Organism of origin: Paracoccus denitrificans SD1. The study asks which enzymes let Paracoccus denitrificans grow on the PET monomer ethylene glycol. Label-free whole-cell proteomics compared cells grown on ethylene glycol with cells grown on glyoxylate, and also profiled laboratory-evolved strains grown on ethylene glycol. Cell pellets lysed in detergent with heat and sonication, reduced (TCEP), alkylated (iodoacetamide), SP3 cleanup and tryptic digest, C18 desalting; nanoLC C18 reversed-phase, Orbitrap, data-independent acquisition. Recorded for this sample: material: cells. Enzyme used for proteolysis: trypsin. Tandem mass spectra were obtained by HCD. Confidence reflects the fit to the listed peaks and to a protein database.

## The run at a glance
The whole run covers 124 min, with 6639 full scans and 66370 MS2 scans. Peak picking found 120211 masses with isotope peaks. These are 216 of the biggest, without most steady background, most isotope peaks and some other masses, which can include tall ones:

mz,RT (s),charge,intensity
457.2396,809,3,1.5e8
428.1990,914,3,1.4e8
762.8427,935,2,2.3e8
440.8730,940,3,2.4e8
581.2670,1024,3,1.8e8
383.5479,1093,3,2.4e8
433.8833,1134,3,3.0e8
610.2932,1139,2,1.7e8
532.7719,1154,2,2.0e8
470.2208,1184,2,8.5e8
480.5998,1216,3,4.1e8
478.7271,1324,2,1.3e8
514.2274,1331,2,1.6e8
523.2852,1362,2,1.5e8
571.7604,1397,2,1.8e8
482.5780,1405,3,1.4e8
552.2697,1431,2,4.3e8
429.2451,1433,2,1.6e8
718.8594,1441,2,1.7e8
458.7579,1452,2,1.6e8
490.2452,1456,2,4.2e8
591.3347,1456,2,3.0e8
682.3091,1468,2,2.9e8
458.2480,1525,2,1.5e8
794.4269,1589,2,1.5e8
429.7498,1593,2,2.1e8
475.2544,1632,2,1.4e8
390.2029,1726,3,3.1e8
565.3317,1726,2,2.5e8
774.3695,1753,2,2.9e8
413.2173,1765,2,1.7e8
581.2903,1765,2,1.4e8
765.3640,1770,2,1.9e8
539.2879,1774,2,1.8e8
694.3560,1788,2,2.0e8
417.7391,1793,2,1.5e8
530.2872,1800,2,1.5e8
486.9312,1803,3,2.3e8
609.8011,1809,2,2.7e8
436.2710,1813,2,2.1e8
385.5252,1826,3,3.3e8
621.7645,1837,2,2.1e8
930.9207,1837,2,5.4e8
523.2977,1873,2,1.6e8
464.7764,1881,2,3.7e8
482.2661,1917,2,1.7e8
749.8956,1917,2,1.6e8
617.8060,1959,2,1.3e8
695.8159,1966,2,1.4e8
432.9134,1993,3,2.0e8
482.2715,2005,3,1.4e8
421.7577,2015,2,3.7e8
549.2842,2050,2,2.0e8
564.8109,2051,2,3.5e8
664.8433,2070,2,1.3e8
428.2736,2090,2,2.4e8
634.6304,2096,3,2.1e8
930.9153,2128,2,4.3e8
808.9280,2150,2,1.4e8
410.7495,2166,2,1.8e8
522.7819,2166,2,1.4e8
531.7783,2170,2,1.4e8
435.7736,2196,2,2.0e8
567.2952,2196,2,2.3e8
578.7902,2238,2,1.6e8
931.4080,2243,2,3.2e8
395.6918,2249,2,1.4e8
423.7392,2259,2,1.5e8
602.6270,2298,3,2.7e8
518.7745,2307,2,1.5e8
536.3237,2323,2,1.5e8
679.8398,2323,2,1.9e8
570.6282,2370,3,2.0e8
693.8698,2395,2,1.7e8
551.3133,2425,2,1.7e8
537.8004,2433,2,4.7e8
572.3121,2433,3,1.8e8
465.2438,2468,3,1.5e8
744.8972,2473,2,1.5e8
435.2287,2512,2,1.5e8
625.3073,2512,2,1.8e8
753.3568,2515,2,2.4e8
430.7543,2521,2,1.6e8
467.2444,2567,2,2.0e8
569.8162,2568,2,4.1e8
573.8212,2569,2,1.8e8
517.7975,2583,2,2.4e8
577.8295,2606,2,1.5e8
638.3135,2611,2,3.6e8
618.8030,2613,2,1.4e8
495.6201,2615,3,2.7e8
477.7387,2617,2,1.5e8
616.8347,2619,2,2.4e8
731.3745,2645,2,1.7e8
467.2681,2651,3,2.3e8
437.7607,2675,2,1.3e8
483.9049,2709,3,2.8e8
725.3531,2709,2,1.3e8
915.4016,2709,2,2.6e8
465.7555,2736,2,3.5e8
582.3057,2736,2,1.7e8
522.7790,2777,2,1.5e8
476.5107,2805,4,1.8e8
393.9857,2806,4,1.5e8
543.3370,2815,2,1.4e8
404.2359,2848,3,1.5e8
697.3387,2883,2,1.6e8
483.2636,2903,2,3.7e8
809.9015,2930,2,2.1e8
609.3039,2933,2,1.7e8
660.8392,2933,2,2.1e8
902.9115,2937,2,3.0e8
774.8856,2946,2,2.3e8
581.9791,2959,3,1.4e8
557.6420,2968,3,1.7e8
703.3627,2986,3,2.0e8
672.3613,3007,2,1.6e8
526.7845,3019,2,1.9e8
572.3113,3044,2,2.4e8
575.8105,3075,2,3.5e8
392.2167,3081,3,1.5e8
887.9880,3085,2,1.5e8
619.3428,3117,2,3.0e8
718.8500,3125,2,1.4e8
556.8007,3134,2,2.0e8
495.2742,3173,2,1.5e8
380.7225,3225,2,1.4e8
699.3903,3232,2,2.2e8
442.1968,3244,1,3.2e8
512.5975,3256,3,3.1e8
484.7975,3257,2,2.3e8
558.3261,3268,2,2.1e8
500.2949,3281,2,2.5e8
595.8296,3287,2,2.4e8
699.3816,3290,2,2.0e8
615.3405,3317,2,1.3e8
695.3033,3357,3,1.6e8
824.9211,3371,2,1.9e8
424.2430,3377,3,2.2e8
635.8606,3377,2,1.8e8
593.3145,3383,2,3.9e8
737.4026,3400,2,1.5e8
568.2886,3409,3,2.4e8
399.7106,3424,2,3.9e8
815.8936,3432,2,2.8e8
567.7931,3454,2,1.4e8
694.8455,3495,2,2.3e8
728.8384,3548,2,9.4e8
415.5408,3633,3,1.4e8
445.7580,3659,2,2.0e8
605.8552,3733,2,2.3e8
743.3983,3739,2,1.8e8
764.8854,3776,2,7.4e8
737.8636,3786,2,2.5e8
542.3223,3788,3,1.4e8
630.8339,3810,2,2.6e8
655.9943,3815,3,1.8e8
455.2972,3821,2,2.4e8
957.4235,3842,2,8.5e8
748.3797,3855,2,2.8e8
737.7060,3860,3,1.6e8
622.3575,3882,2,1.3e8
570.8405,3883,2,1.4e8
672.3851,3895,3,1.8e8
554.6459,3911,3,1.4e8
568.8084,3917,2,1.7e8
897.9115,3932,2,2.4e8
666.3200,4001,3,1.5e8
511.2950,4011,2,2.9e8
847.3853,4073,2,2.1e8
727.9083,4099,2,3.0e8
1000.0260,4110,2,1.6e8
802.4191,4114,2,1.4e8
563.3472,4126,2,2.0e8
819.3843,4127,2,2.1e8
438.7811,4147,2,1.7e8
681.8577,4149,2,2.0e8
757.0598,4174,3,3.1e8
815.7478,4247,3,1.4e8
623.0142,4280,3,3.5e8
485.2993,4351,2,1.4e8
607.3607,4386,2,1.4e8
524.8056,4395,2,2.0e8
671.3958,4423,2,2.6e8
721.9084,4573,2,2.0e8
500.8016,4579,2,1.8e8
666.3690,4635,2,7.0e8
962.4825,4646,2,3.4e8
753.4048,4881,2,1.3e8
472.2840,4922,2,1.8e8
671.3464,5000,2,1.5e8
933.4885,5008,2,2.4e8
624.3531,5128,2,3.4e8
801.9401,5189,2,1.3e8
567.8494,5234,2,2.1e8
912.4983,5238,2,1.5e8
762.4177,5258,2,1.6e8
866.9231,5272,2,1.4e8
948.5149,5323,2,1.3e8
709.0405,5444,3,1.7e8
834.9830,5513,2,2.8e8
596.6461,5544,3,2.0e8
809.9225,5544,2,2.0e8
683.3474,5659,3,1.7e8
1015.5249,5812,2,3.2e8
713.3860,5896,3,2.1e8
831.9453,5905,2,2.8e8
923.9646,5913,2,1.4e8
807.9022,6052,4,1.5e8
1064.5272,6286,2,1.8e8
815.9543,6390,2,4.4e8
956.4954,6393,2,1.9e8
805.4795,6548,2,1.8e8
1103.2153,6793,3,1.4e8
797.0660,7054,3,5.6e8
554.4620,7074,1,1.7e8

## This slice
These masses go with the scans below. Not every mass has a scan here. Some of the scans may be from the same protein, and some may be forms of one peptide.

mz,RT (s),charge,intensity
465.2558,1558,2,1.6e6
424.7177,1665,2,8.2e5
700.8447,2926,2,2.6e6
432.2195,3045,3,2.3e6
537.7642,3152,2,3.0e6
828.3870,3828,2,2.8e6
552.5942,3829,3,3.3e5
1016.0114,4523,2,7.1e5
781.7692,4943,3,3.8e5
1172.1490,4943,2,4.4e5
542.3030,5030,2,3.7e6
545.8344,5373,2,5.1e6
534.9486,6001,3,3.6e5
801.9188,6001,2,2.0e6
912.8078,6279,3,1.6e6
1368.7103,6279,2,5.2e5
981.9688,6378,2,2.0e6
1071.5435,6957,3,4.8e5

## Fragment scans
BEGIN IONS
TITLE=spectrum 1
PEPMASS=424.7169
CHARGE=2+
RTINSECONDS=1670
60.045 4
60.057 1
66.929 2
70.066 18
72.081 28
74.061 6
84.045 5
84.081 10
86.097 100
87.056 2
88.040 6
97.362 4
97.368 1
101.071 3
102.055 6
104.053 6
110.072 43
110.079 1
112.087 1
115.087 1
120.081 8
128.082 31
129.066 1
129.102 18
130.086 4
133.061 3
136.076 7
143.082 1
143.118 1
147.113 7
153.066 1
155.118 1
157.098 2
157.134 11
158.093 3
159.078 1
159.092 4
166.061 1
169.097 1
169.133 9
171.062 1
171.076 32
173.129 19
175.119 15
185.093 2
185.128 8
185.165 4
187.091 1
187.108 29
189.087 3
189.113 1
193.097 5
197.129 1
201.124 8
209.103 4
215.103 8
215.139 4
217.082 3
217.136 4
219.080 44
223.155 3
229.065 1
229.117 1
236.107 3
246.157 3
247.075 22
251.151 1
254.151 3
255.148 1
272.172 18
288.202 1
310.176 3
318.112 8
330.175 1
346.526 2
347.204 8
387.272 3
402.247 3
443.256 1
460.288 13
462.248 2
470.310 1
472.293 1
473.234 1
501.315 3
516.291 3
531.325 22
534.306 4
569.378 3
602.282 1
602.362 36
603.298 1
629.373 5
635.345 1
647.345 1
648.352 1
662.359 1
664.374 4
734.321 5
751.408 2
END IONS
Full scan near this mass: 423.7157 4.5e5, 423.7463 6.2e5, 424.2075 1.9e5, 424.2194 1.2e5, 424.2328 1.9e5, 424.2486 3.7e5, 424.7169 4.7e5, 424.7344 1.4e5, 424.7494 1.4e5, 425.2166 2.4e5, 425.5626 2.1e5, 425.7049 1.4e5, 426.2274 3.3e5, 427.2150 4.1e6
Peptide candidates:
* DMAALTAR | very high, 99%
Peak annotations: 74.061 (T immonium), 86.097 (L/I immonium), 88.040 (a1), 104.053 (M immonium), 112.087 (R-NH3 immonium), 158.093 (y1-NH3), 175.119 (y1), 219.080 (a2), 229.065 (b2-H2O), 246.157 (y2), 247.075 (b2), 318.112 (b3), 330.175 (y3-NH3), 347.204 (y3), 460.288 (y4), 531.325 (y5), 602.362 (y6)

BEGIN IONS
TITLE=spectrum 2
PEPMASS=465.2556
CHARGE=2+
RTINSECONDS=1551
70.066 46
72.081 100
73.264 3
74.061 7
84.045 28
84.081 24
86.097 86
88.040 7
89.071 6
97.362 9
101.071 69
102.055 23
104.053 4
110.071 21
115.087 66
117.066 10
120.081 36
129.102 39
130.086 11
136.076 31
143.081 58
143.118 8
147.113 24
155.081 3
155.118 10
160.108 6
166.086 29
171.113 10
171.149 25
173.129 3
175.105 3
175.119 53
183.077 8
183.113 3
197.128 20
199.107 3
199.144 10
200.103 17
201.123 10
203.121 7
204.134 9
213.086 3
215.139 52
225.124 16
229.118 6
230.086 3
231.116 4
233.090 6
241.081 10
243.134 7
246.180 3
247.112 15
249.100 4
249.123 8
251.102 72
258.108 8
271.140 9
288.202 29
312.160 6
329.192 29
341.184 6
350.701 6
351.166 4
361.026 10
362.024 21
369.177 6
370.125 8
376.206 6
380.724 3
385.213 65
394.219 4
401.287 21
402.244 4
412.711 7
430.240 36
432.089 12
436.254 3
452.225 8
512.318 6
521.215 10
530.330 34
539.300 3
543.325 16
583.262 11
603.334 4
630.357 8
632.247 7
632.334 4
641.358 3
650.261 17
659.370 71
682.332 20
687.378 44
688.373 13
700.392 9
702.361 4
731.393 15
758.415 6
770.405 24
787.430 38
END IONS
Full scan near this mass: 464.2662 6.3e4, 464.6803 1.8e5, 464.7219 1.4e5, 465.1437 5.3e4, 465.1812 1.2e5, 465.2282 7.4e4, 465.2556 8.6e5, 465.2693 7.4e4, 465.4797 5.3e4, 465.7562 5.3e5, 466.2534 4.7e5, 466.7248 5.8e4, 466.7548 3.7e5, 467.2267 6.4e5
Peptide candidates:
* AAQEELLR | very high, 99%
Peak annotations: 84.045 (E-H2O immonium), 86.097 (L/I immonium), 101.071 (Q immonium), 102.055 (E immonium), 115.087 (a2), 143.081 (b2), 175.119 (y1), 271.140 (b3), 288.202 (y2), 385.213 (y6-H2O++), 394.219 (y6++), 401.287 (y3), 512.318 (y4-H2O), 530.330 (y4), 641.358 (y5-H2O), 659.370 (y5), 770.405 (y6-NH3), 787.430 (y6)
Probable co-eluting peptide: ELGSITPGR/2 at m/z 465.26, with 243.134 (b2), 329.192 (y3), 430.240 (y4), 543.325 (y5), 630.357 (y6), 687.378 (y7)

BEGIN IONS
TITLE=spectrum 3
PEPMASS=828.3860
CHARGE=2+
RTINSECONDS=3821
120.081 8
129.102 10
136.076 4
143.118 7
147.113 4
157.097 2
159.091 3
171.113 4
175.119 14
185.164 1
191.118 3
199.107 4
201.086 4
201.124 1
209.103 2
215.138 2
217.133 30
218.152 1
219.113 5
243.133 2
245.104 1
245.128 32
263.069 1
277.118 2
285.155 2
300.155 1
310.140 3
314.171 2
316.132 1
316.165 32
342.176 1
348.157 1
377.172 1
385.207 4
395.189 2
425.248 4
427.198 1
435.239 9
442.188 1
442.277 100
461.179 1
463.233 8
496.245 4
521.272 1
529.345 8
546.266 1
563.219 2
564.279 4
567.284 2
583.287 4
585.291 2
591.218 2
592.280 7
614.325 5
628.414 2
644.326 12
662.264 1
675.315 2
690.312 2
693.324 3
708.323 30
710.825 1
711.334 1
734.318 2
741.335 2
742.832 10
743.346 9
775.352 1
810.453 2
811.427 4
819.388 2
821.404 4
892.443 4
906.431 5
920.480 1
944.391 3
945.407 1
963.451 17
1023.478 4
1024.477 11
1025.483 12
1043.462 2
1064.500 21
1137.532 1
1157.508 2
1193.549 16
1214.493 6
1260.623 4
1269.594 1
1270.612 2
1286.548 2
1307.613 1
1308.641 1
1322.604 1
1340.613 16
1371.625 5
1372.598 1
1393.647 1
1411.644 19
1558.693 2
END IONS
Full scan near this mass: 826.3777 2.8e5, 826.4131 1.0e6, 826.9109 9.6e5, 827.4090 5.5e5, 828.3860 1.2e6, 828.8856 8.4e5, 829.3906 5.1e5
Peptide candidates:
* PFAFETGYEGDPGIR | very high, 99%
Peak annotations: 120.081 (F immonium), 136.076 (Y immonium), 143.118 (int GI-CO), 171.113 (int GI), 175.119 (y1), 191.118 (int FA-CO), 217.133 (a2), 219.113 (int FA), 245.128 (b2), 277.118 (int FE), 316.165 (b3), 348.157 (int AFE), 425.248 (y4-NH3), 435.239 (a4), 442.277 (y4), 463.233 (b4), 564.279 (a5), 592.280 (b5), 614.325 (y6), 675.315 (b6-H2O), 693.324 (b6), 819.388 (precursor-H2O++), 906.431 (y8), 963.451 (y9), 1064.500 (y10), 1193.549 (y11), 1214.493 (b11), 1322.604 (y12-H2O), 1340.613 (y12), 1393.647 (y13-H2O), 1411.644 (y13)

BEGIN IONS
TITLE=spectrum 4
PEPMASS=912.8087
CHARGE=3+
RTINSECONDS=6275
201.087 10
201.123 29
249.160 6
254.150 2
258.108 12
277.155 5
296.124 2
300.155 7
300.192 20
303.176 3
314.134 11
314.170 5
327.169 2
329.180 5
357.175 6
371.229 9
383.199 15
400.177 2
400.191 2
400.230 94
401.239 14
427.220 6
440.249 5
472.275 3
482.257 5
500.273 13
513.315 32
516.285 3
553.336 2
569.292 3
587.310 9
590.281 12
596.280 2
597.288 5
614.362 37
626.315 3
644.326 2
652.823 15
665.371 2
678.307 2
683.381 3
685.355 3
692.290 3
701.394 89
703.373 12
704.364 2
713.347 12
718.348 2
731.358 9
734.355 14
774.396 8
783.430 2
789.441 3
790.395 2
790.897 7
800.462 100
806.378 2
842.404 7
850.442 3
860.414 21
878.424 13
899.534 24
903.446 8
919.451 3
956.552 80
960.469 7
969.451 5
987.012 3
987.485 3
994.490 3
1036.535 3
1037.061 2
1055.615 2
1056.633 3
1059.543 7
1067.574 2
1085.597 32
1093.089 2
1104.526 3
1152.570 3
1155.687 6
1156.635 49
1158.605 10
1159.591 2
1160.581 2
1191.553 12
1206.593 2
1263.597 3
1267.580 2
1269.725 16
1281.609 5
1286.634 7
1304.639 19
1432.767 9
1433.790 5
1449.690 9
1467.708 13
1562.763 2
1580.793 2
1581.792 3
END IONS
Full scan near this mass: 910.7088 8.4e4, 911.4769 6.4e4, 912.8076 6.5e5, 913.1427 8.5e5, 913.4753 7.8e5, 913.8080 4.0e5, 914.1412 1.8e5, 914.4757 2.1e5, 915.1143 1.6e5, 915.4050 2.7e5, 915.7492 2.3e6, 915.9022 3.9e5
Peptide candidates:
* TVVAESGSFPTDLYIAEGVVSTLPGAR | very high, 99%
Peak annotations: 201.087 (int AE), 201.123 (b2), 249.160 (int LY-CO), 258.108 (int AEG), 277.155 (int LY), 296.124 (int PTD-H2O), 300.155 (int VAE), 300.192 (b3), 303.176 (y3), 314.134 (int PTD), 314.170 (int IAE), 357.175 (int AEGV), 371.229 (b4), 383.199 (y4-NH3), 400.230 (y4), 401.239 (int VSTL), 427.220 (int PTDL), 472.275 (a5), 482.257 (b5-H2O), 500.273 (b5), 513.315 (y5), 569.292 (b6-H2O), 590.281 (int PTDLY), 614.362 (y6), 626.315 (b7-H2O), 644.326 (b7), 683.381 (y7-H2O), 701.394 (y7), 713.347 (b8-H2O), 731.358 (b8), 783.430 (y8-NH3), 800.462 (y8), 860.414 (b9-H2O), 878.424 (b9), 899.534 (y9), 956.552 (y10), 1067.574 (y11-H2O), 1085.597 (y11), 1156.635 (y12), 1191.553 (b12), 1269.725 (y13), 1286.634 (b13-H2O), 1304.639 (b13), 1432.767 (y14), 1449.690 (b14-H2O), 1467.708 (b14), 1562.763 (b15-H2O), 1580.793 (b15), 1581.792 (b15 13C)

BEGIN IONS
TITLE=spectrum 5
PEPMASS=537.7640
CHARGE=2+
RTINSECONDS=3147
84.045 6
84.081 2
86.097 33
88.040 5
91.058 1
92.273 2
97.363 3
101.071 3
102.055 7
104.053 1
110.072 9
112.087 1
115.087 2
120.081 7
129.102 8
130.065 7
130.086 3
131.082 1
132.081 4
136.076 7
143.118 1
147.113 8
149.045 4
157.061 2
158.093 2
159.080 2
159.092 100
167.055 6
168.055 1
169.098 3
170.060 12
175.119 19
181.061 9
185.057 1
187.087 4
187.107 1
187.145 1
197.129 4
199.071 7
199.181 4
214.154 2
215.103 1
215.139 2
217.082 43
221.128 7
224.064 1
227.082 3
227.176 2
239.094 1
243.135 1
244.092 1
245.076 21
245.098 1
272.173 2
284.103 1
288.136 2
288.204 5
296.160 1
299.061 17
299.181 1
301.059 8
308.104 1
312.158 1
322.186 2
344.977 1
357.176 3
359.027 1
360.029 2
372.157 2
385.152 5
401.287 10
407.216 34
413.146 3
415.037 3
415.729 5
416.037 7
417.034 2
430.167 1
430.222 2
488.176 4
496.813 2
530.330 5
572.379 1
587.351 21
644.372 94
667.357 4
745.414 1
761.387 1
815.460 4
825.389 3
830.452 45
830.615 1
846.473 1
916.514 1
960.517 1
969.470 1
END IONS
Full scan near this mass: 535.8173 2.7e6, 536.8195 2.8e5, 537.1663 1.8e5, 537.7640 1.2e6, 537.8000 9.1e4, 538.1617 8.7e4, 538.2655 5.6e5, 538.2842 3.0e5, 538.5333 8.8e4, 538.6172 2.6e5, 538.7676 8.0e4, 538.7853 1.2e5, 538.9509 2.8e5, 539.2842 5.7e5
Peptide candidates:
* DEWGGELIR | very high, 99%
Peak annotations: 84.045 (E-H2O immonium), 86.097 (L/I immonium), 88.040 (a1), 102.055 (E immonium), 112.087 (R-NH3 immonium), 158.093 (y1-NH3), 159.092 (W immonium), 175.119 (y1), 199.181 (int LI-CO), 215.139 (int EL-CO), 217.082 (a2), 227.176 (int LI), 243.135 (int EL), 244.092 (int GGE), 245.076 (b2), 288.204 (y2), 357.176 (int GGEL), 401.287 (y3), 407.216 (y7-NH3++), 413.146 (b3-H2O), 415.729 (y7++), 488.176 (b4), 530.330 (y4), 587.351 (y5), 644.372 (y6), 830.452 (y7)

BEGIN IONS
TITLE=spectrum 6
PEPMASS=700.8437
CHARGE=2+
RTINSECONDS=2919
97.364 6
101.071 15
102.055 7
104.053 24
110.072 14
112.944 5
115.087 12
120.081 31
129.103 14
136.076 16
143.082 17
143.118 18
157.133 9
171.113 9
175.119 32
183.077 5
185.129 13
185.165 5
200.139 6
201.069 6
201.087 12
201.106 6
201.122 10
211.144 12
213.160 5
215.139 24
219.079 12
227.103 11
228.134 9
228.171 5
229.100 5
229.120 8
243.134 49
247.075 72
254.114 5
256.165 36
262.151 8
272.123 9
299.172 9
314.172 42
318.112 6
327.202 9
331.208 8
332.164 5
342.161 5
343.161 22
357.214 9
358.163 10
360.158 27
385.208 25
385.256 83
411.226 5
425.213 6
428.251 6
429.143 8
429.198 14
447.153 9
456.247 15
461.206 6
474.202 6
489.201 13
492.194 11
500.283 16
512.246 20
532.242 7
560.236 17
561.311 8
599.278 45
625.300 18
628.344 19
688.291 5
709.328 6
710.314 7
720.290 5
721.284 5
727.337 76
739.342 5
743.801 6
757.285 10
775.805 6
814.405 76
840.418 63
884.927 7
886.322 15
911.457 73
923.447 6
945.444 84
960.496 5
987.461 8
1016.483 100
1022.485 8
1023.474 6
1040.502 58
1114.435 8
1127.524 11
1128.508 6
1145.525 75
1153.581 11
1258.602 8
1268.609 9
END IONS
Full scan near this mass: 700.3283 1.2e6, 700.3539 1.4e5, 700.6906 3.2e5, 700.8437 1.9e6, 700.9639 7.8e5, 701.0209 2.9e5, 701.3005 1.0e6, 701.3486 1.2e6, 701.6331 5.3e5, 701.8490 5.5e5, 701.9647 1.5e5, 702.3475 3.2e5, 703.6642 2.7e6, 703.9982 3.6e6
Peptide candidates:
* AAIEAMDAQDPLR | very high, 99%
Peak annotations: 101.071 (Q immonium), 102.055 (E immonium), 104.053 (M immonium), 115.087 (a2), 143.082 (b2), 175.119 (y1), 228.171 (a3), 256.165 (b3), 314.172 (int AIE), 318.112 (int AMD), 357.214 (a4), 385.208 (b4), 385.256 (y3), 428.251 (a5), 447.153 (int EAMD), 456.247 (b5), 500.283 (y4), 628.344 (y5), 814.405 (y7), 945.444 (y8), 1016.483 (y9), 1127.524 (y10-H2O), 1128.508 (y10-NH3), 1145.525 (y10), 1258.602 (y11)

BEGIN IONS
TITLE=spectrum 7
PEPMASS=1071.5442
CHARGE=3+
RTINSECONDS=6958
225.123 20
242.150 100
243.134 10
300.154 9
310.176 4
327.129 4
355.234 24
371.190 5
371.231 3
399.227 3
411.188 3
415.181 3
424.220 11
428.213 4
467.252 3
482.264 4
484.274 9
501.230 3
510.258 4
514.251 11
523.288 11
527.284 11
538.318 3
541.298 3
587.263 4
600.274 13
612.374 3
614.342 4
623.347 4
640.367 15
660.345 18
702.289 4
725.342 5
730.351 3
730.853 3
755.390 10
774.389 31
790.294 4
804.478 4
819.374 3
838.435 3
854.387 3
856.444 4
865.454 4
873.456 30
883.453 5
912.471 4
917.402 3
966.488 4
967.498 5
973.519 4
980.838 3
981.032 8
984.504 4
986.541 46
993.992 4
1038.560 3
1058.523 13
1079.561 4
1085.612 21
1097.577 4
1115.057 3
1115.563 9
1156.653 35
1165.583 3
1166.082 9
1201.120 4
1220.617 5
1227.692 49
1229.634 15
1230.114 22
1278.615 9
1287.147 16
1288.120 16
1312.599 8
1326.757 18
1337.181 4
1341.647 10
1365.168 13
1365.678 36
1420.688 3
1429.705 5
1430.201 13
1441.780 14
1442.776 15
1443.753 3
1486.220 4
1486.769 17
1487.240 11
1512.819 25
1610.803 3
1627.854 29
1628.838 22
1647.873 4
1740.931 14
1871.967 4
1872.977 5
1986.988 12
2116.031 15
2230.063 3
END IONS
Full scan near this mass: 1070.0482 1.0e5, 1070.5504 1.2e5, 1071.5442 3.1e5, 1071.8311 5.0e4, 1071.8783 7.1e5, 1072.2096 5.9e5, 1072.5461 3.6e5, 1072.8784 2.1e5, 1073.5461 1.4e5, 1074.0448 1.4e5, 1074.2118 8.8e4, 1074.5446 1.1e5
Peptide candidates:
* LQLEGVDGATIEDMLDADVAAVLVNHVNYK | very high, 99%
Peak annotations: 225.123 (b2-NH3), 242.150 (b2), 243.134 (int LE), 300.154 (int LEG), 310.176 (y2), 355.234 (b3), 371.190 (int QLE), 415.181 (int LDAD), 424.220 (y3), 428.213 (int QLEG), 467.252 (b4-NH3), 484.274 (b4), 523.288 (y4), 541.298 (b5), 612.374 (a6), 614.342 (y11++), 623.347 (b6-NH3), 640.367 (b6), 660.345 (y5), 755.390 (b7), 774.389 (y6), 856.444 (y7-NH3), 865.454 (b9-H2O), 873.456 (y7), 883.453 (b9), 966.488 (b10-H2O), 967.498 (b10-H2O 13C), 984.504 (b10), 986.541 (y8), 993.992 (y18++), 1058.523 (y19++), 1079.561 (b11-H2O), 1085.612 (y9), 1097.577 (b11), 1115.057 (y20++), 1156.653 (y10), 1165.583 (y21++), 1201.120 (y22++), 1220.617 (y23-H2O++), 1227.692 (y11), 1229.634 (y23++), 1278.615 (y24-NH3++), 1287.147 (y24++), 1326.757 (y12), 1337.181 (b26-NH3++), 1341.647 (b13), 1365.168 (y26++), 1365.678 (y26++ 13C), 1420.688 (y27-H2O++), 1429.705 (y27++), 1430.201 (y27++ 13C), 1441.780 (y13), 1442.776 (y13 13C), 1486.220 (y28++), 1512.819 (y14), 1610.803 (y15-NH3), 1627.854 (y15), 1740.931 (y16), 1871.967 (y17), 1872.977 (y17 13C), 1986.988 (y18), 2116.031 (y19)

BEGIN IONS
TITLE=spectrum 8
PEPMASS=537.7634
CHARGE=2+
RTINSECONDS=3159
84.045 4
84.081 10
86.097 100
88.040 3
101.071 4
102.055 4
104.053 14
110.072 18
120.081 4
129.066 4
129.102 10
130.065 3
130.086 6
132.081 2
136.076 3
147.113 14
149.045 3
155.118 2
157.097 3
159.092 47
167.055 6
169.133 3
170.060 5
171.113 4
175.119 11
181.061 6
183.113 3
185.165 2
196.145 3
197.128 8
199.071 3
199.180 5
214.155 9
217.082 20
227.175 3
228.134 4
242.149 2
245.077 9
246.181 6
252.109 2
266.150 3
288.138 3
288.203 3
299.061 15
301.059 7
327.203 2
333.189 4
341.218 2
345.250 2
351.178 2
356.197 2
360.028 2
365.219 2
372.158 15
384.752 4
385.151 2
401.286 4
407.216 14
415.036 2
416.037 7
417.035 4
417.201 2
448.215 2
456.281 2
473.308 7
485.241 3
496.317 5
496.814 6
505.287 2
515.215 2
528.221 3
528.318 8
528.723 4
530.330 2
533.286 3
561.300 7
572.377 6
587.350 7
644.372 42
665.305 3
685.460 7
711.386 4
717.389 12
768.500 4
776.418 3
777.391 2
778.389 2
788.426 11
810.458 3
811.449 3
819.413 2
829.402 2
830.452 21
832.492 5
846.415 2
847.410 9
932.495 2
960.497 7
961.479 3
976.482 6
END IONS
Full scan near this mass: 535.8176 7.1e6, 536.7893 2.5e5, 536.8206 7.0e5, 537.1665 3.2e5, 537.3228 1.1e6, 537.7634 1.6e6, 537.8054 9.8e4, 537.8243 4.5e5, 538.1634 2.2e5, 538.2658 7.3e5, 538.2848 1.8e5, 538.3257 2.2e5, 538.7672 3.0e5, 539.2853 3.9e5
Same precursor as scan 5 and at about the same time. The peaks in common include scan 5's b2, y1, y2, y3, y4, y5, y6 and y7.
Peptide candidates:
* DEWGGELIR | very high, 99%
Peak annotations: 84.045 (E-H2O immonium), 86.097 (L/I immonium), 88.040 (a1), 102.055 (E immonium), 159.092 (W immonium), 175.119 (y1), 199.180 (int LI-CO), 217.082 (a2), 227.175 (int LI), 245.077 (b2), 288.203 (y2), 401.286 (y3), 407.216 (y7-NH3++), 530.330 (y4), 587.350 (y5), 644.372 (y6), 830.452 (y7)

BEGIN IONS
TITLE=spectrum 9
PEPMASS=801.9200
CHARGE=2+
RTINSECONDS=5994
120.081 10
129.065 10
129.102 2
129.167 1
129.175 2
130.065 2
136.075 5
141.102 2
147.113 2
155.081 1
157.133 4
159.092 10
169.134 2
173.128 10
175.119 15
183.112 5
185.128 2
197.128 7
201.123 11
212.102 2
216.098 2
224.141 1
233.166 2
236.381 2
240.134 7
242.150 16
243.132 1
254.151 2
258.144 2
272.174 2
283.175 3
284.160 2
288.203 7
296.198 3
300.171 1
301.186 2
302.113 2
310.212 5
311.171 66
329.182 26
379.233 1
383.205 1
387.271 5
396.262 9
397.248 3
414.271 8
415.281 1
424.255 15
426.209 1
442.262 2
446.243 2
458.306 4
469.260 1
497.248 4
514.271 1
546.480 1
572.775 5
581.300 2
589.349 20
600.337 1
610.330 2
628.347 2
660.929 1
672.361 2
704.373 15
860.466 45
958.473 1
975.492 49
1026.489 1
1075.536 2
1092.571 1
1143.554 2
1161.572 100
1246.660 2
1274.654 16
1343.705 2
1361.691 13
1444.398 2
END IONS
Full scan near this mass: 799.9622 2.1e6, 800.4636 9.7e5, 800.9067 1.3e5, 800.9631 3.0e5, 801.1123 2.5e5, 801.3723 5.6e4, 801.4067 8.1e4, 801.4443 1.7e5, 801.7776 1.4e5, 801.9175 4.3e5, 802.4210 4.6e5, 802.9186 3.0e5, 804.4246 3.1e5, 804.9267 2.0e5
Peptide candidates:
* GALSIWDGVDMAVLR | very high, 99%
Peak annotations: 129.065 (b2), 157.133 (int AL-CO), 159.092 (W immonium), 173.128 (int LS-CO), 175.119 (y1), 183.112 (int LS-H2O), 185.128 (int AL), 201.123 (int LS), 224.141 (b3-H2O), 242.150 (b3), 272.174 (int IW-CO), 288.203 (y2), 300.171 (int IW), 301.186 (a4), 302.113 (int WD), 311.171 (b4-H2O), 329.182 (b4), 387.271 (y3), 414.271 (a5), 424.255 (b5-H2O), 442.262 (b5), 458.306 (y4), 572.775 (y10-NH3++), 589.349 (y5), 610.330 (b6-H2O), 628.347 (b6), 704.373 (y6), 860.466 (y8), 958.473 (y9-NH3), 975.492 (y9), 1143.554 (y10-H2O), 1161.572 (y10), 1274.654 (y11), 1361.691 (y12)

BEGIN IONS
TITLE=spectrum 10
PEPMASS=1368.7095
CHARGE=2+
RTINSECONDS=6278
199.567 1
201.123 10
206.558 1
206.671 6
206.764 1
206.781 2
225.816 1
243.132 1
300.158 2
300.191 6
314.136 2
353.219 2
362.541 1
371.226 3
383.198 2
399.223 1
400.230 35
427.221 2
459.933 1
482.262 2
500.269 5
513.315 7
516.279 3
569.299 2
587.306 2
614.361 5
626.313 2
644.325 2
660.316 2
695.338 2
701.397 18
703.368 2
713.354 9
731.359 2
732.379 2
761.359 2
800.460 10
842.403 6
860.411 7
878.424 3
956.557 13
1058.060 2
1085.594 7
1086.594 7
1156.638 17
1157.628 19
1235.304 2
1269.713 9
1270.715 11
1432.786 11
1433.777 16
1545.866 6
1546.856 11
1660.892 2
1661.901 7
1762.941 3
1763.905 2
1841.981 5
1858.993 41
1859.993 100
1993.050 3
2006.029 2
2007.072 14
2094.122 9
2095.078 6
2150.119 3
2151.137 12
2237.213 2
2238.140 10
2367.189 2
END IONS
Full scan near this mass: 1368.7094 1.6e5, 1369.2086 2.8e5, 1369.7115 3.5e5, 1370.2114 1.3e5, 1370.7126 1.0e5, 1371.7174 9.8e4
The same neutral mass as scan 4, in a different charge state and at about the same time. Recurring here: that scan's y6, y7, y8, y10, y11, y12, y13 and y14.
Peptide candidates:
* TVVAESGSFPTDLYIAEGVVSTLPGAR | very high, 99%
Peak annotations: 201.123 (b2), 300.158 (int VAE), 300.191 (b3), 314.136 (int PTD), 353.219 (b4-H2O), 371.226 (b4), 383.198 (y4-NH3), 399.223 (int VVAE), 400.230 (y4), 427.221 (int PTDL), 482.262 (b5-H2O), 500.269 (b5), 513.315 (y5), 569.299 (b6-H2O), 587.306 (b6), 614.361 (y6), 626.313 (b7-H2O), 644.325 (b7), 701.397 (y7), 703.368 (int PTDLYI), 713.354 (b8-H2O), 731.359 (b8), 800.460 (y8), 860.411 (b9-H2O), 878.424 (b9), 956.557 (y10), 1085.594 (y11), 1086.594 (y11 13C), 1156.638 (y12), 1269.713 (y13), 1270.715 (y13 13C), 1432.786 (y14), 1433.777 (y14 13C), 1545.866 (y15), 1546.856 (y15 13C), 1660.892 (y16), 1841.981 (y18-NH3), 1858.993 (y18), 2006.029 (y19), 2150.119 (y21)

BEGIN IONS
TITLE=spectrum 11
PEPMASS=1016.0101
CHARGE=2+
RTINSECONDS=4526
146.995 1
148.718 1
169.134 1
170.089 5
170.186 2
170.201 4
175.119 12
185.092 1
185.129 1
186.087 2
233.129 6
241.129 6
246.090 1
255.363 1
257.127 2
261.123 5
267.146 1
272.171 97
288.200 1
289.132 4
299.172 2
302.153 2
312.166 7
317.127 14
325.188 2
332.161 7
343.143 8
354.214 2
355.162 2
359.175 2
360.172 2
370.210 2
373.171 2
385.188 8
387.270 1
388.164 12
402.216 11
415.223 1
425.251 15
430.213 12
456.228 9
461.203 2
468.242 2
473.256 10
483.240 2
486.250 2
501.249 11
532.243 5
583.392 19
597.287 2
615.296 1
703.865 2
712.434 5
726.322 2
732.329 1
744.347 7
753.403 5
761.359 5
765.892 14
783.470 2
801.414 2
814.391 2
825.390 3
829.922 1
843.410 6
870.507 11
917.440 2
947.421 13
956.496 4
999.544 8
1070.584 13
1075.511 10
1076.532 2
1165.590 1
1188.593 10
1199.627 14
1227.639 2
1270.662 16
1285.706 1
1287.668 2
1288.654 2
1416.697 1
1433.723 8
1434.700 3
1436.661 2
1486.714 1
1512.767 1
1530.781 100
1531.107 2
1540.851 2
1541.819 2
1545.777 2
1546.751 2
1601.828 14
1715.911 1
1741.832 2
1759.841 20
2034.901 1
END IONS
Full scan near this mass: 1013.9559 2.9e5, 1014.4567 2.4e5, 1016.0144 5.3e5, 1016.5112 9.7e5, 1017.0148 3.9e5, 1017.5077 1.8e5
Peptide candidates:
* AAETLEEVLKGESWTDPR | high, 90%
Peak annotations: 175.119 (y1), 272.171 (y2), 355.162 (b4-H2O), 373.171 (b4), 468.242 (b5-H2O), 486.250 (b5), 597.287 (b6-H2O), 615.296 (b6), 726.322 (b7-H2O), 744.347 (b7), 761.359 (y6), 814.391 (b15-NH3++), 825.390 (b8-H2O), 829.922 (y14++), 843.410 (b8), 947.421 (y8), 956.496 (b9), 1075.511 (y9), 1188.593 (y10), 1270.662 (b12), 1287.668 (y11), 1416.697 (y12), 1545.777 (y13), 1741.832 (b16-H2O), 1759.841 (b16)

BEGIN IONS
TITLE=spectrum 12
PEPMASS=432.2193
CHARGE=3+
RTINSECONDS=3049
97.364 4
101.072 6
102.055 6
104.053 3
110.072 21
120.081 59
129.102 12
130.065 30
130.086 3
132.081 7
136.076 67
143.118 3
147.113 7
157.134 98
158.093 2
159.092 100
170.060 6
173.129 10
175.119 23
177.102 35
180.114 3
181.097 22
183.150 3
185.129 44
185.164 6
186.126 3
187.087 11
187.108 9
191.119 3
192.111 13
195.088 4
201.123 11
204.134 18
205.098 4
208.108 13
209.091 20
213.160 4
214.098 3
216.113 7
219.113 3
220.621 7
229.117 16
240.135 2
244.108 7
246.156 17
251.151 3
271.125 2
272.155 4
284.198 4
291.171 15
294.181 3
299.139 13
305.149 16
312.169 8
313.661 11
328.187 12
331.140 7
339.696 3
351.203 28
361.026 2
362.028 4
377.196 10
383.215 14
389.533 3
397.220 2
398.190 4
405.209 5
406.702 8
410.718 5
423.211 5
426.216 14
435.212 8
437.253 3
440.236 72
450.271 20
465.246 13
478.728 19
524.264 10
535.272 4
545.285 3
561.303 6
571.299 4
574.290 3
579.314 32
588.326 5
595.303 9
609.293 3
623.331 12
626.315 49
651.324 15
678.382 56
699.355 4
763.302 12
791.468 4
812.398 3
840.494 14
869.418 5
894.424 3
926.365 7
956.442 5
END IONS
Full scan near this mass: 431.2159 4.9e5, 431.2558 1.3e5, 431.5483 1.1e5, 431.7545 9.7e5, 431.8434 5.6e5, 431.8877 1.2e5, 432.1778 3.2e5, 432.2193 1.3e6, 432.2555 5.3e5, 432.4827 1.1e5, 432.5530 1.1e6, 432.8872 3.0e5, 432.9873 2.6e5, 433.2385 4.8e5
Peptide candidates:
* QPLSGWWGHAR | very high, 99%
Peak annotations: 101.072 (a1), 110.072 (H immonium), 158.093 (y1-NH3), 159.092 (W immonium), 175.119 (y1), 192.111 (y3++), 208.108 (b2-H2O), 209.091 (b2-NH3), 220.621 (y4++), 246.156 (y2), 305.149 (y5-NH3++), 313.661 (y5++), 331.140 (int SGW), 383.215 (y3), 389.533 (y10+++), 398.190 (y6-NH3++), 406.702 (y6++), 423.211 (y4-NH3), 426.216 (precursor-H2O+++), 435.212 (y7++), 440.236 (y4), 465.246 (b5-H2O), 478.728 (y8++), 535.272 (y9++), 609.293 (y5-NH3), 626.315 (y5), 651.324 (b6-H2O), 812.398 (y6), 869.418 (y7), 894.424 (b8-H2O), 956.442 (y8)

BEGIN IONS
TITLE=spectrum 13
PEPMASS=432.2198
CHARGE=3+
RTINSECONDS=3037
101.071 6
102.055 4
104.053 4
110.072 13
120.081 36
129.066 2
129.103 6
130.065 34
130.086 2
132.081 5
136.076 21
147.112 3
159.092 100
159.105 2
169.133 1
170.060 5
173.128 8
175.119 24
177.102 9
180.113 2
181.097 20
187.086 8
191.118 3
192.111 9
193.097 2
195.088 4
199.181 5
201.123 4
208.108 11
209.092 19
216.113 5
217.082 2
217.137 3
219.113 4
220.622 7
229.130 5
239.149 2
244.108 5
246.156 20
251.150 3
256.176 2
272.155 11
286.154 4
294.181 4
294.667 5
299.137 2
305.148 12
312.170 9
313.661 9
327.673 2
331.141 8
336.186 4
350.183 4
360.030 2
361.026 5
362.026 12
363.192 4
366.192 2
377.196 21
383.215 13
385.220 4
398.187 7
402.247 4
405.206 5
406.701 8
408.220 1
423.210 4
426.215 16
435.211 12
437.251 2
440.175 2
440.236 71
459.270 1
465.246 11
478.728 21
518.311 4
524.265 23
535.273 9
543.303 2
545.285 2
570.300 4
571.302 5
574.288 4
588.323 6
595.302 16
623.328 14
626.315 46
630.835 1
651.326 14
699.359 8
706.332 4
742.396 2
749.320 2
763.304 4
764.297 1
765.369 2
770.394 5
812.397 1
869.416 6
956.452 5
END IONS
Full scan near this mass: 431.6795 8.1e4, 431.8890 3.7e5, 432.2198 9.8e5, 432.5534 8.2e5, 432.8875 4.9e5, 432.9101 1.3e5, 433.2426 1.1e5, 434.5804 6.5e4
The same precursor as scan 12 and at about the same time. Recurring here: that scan's y5++, y6, y6++, y7, y7++, y8, y8++ and y9++.
Peptide candidates:
* QPLSGWWGHAR | very high, 99%
Peak annotations: 101.071 (a1), 110.072 (H immonium), 159.092 (W immonium), 173.128 (int LS-CO), 175.119 (y1), 192.111 (y3++), 195.088 (int GH), 201.123 (int LS), 208.108 (b2-H2O), 209.092 (b2-NH3), 216.113 (int GW-CO), 220.622 (y4++), 229.130 (y2-NH3), 244.108 (int GW), 246.156 (y2), 305.148 (y5-NH3++), 313.661 (y5++), 331.141 (int SGW), 366.192 (y3-NH3), 383.215 (y3), 398.187 (y6-NH3++), 406.701 (y6++), 408.220 (b4-H2O), 423.210 (y4-NH3), 426.215 (precursor-H2O+++), 435.211 (y7++), 440.236 (y4), 465.246 (b5-H2O), 478.728 (y8++), 535.273 (y9++), 626.315 (y5), 651.326 (b6-H2O), 812.397 (y6), 869.416 (y7), 956.452 (y8)

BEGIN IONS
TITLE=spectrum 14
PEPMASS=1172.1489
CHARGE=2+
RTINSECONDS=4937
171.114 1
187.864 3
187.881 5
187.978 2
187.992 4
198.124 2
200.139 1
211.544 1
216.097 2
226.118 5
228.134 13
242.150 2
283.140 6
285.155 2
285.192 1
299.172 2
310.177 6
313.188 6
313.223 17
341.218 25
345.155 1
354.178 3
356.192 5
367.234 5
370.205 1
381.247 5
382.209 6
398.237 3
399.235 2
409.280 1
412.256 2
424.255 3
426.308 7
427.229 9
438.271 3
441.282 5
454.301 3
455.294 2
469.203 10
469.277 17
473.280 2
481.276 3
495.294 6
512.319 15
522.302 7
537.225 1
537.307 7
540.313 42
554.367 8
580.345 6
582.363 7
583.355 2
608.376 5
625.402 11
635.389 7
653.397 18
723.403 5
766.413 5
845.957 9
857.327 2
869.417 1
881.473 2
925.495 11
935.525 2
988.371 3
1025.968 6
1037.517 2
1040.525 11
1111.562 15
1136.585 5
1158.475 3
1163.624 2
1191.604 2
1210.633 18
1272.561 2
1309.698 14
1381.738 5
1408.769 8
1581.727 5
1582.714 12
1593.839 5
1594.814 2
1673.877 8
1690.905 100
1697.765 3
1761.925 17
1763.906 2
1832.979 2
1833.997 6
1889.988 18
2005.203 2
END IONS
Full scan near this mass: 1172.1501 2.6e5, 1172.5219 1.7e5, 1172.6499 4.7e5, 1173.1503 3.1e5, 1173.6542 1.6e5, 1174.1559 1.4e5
Peptide candidates:
* IGGLIGAAPGQVVVADTTSVNIYK | very high, 99%
Peak annotations: 171.114 (b2), 200.139 (a3), 226.118 (int APG), 228.134 (b3), 242.150 (int IGA), 283.140 (int PGQ), 285.155 (int GQV), 310.177 (y2), 313.188 (int IGAA), 313.223 (a4), 341.218 (b4), 354.178 (int APGQ), 382.209 (int PGQV), 426.308 (a5), 454.301 (b5), 481.276 (int PGQVV), 537.307 (y4), 554.367 (a7), 580.345 (int PGQVVV), 582.363 (b7), 625.402 (a8), 635.389 (b8-H2O), 653.397 (b8), 723.403 (y6), 845.957 (y16++), 881.473 (y17++), 925.495 (y8), 935.525 (b11), 1040.525 (y9), 1111.562 (y10), 1163.624 (precursor-NH3++), 1210.633 (y11), 1309.698 (y12), 1408.769 (y13), 1593.839 (y15), 1673.877 (y16-NH3), 1690.905 (y16), 1761.925 (y17), 1832.979 (y18), 1889.988 (y19)

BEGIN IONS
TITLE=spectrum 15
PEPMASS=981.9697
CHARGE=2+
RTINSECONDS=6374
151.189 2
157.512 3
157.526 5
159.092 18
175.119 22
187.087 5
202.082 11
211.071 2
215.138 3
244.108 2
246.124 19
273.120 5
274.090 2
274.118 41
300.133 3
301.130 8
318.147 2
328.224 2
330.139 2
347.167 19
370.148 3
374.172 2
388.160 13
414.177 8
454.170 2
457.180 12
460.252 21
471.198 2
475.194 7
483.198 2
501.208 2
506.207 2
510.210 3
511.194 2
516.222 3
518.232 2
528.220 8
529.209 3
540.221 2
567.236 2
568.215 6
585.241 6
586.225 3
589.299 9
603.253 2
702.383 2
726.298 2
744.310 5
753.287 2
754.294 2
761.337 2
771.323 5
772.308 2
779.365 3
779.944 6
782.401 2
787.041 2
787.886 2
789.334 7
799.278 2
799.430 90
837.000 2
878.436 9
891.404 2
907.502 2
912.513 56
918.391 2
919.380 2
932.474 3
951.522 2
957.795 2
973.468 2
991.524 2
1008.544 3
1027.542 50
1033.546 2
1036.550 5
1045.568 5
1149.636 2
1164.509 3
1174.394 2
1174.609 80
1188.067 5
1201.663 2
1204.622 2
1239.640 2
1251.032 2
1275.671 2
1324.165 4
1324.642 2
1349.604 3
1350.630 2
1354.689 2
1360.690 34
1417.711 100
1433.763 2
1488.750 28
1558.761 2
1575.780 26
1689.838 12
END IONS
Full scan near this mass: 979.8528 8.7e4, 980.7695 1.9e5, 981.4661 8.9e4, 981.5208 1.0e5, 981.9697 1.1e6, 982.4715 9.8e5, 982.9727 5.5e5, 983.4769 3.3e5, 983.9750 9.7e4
Peptide candidates:
* SWNSAGWFDLPIELGDR | very high, 99%
Peak annotations: 159.092 (W immonium), 175.119 (y1), 202.082 (int NS), 244.108 (int GW), 246.124 (a2), 273.120 (y2-NH3), 274.118 (b2), 301.130 (int WN), 330.139 (y3-NH3), 347.167 (y3), 370.148 (b3-H2O), 388.160 (b3), 457.180 (b4-H2O), 460.252 (y4), 475.194 (b4), 506.207 (int GWFD), 528.220 (b5-H2O), 529.209 (b5-NH3), 585.241 (b6-H2O), 586.225 (b6-NH3), 589.299 (y5), 603.253 (b6), 702.383 (y6), 761.337 (a7), 771.323 (b7-H2O), 772.308 (b7-NH3), 782.401 (y7-NH3), 789.334 (b7), 799.430 (y7), 912.513 (y8), 918.391 (b8-H2O), 919.380 (b8-NH3), 1027.542 (y9), 1164.509 (b10), 1174.609 (y10), 1360.690 (y11), 1417.711 (y12), 1488.750 (y13), 1558.761 (y14-NH3), 1575.780 (y14), 1689.838 (y15)

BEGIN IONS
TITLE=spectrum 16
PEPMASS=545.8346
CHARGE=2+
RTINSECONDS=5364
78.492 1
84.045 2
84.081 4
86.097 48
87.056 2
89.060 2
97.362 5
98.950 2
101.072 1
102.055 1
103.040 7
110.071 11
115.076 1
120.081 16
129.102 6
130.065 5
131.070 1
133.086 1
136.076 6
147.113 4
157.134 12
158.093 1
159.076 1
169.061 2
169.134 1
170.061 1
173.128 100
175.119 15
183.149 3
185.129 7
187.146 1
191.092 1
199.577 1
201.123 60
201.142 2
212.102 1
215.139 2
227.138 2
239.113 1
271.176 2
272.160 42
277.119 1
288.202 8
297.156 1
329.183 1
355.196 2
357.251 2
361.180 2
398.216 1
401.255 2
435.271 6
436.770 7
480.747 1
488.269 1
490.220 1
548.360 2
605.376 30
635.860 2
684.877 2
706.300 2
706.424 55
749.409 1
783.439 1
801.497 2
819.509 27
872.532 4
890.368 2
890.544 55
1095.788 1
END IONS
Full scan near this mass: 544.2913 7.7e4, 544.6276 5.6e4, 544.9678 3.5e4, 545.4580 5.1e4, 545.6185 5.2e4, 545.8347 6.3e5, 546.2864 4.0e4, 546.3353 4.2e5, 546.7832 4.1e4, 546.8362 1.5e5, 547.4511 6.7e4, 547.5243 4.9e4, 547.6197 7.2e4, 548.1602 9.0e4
Peptide candidates:
* SLALTGLFIR | very high, 99%
Peak annotations: 86.097 (L/I immonium), 120.081 (F immonium), 157.134 (int LA-CO), 158.093 (y1-NH3), 159.076 (int TG), 173.128 (a2), 175.119 (y1), 185.129 (int LA), 187.146 (int LT-CO), 201.123 (b2), 215.139 (int LT), 271.176 (y2-NH3), 272.160 (b3), 288.202 (y2), 401.255 (y7-H2O++), 435.271 (y3), 436.770 (y8-H2O++), 548.360 (y4), 605.376 (y5), 706.424 (y6), 801.497 (y7-H2O), 819.509 (y7), 872.532 (y8-H2O), 890.544 (y8)

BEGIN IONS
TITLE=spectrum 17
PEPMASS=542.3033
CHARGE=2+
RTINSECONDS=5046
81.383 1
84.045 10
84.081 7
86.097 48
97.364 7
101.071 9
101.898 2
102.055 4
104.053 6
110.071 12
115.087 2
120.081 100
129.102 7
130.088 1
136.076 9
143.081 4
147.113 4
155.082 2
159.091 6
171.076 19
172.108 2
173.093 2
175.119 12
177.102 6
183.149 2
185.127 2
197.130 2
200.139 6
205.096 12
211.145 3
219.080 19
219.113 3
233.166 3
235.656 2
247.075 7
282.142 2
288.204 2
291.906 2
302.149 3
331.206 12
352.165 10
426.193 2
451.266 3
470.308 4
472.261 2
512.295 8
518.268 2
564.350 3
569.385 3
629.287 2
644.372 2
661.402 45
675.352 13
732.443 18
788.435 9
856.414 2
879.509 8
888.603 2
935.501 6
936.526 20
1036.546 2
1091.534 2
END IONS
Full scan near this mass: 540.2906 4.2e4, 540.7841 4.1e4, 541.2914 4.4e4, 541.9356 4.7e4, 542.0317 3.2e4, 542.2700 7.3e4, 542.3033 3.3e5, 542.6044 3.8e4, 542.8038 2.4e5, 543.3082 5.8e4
Peptide candidates:
* FGFAPLYLR | very high, 99%
Peak annotations: 86.097 (L/I immonium), 120.081 (F immonium), 136.076 (Y immonium), 175.119 (y1), 177.102 (a2), 183.149 (int PL-CO), 205.096 (b2), 211.145 (int PL), 219.113 (int FA), 288.204 (y2), 331.206 (y5++), 352.165 (b3), 451.266 (y3), 564.350 (y4), 644.372 (y5-NH3), 661.402 (y5), 732.443 (y6), 879.509 (y7), 936.526 (y8)

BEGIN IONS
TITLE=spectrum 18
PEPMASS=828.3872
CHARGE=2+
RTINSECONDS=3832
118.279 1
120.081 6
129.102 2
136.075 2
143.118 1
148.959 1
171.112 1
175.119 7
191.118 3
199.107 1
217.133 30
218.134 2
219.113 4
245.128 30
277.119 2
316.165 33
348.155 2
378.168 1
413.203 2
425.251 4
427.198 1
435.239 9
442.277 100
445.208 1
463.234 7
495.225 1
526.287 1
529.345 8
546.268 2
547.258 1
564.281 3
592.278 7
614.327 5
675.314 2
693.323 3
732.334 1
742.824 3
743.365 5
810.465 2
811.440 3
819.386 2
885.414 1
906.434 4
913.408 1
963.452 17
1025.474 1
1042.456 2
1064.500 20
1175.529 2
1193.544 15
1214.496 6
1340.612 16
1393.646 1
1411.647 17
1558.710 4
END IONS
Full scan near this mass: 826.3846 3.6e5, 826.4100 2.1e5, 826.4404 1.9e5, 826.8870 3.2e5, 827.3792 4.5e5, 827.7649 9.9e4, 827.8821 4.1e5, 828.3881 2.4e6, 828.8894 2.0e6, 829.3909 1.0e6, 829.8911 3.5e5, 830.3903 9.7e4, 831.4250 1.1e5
Same precursor as scan 3 and at about the same time. Recurring here: that scan's y4, y6, y8, y9, y10, y11, y12 and y13.
Peptide candidates:
* PFAFETGYEGDPGIR | very high, 99%
Peak annotations: 120.081 (F immonium), 136.075 (Y immonium), 143.118 (int GI-CO), 171.112 (int GI), 175.119 (y1), 191.118 (int FA-CO), 217.133 (a2), 219.113 (int FA), 245.128 (b2), 277.119 (int FE), 316.165 (b3), 348.155 (int AFE), 378.168 (int FET), 425.251 (y4-NH3), 435.239 (a4), 442.277 (y4), 445.208 (y8-NH3++), 463.234 (b4), 495.225 (int FAFE), 564.281 (a5), 592.278 (b5), 614.327 (y6), 675.314 (b6-H2O), 693.323 (b6), 732.334 (b7-H2O), 743.365 (y7), 819.386 (precursor-H2O++), 885.414 (a8), 906.434 (y8), 913.408 (b8), 963.452 (y9), 1042.456 (b9), 1064.500 (y10), 1175.529 (y11-H2O), 1193.544 (y11), 1214.496 (b11), 1340.612 (y12), 1393.646 (y13-H2O), 1411.647 (y13), 1558.710 (y14)

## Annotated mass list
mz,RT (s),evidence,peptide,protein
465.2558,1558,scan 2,AAQEELLR,kynU
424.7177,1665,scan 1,DMAALTAR,kynU
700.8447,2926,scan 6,AAIEAMDAQDPLR,kynU
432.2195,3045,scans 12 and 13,QPLSGWWGHAR,kynU
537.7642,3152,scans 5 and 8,DEWGGELIR,kynU
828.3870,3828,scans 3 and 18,PFAFETGYEGDPGIR,kynU
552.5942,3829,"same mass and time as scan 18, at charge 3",PFAFETGYEGDPGIR,kynU
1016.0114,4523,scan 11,AAETLEEVLKGESWTDPR,kynU
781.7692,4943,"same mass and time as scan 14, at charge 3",IGGLIGAAPGQVVVADTTSVNIYK,kynU
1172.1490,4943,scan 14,IGGLIGAAPGQVVVADTTSVNIYK,kynU
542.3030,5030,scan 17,FGFAPLYLR,kynU
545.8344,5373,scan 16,SLALTGLFIR,kynU
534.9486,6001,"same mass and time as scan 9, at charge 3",GALSIWDGVDMAVLR,kynU
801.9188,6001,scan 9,GALSIWDGVDMAVLR,kynU
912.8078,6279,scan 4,TVVAESGSFPTDLYIAEGVVSTLPGAR,kynU
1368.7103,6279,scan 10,TVVAESGSFPTDLYIAEGVVSTLPGAR,kynU
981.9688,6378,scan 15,SWNSAGWFDLPIELGDR,kynU
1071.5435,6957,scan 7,LQLEGVDGATIEDMLDADVAAVLVNHVNYK,kynU

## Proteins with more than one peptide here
- Scans 1, 2, 3, 4, 5, 6, 7, 8, 9, 10, 11, 12, 13, 14, 15, 16, 17 and 18: 14 peptides of Kynureninase (kynU, A1B5B3). These scans cover residues 7-19, 45-52, 56-105, 119-175, 181-188, 249-274, 291-305, 308-317, 374-382 and 389-406 of its 414 residues.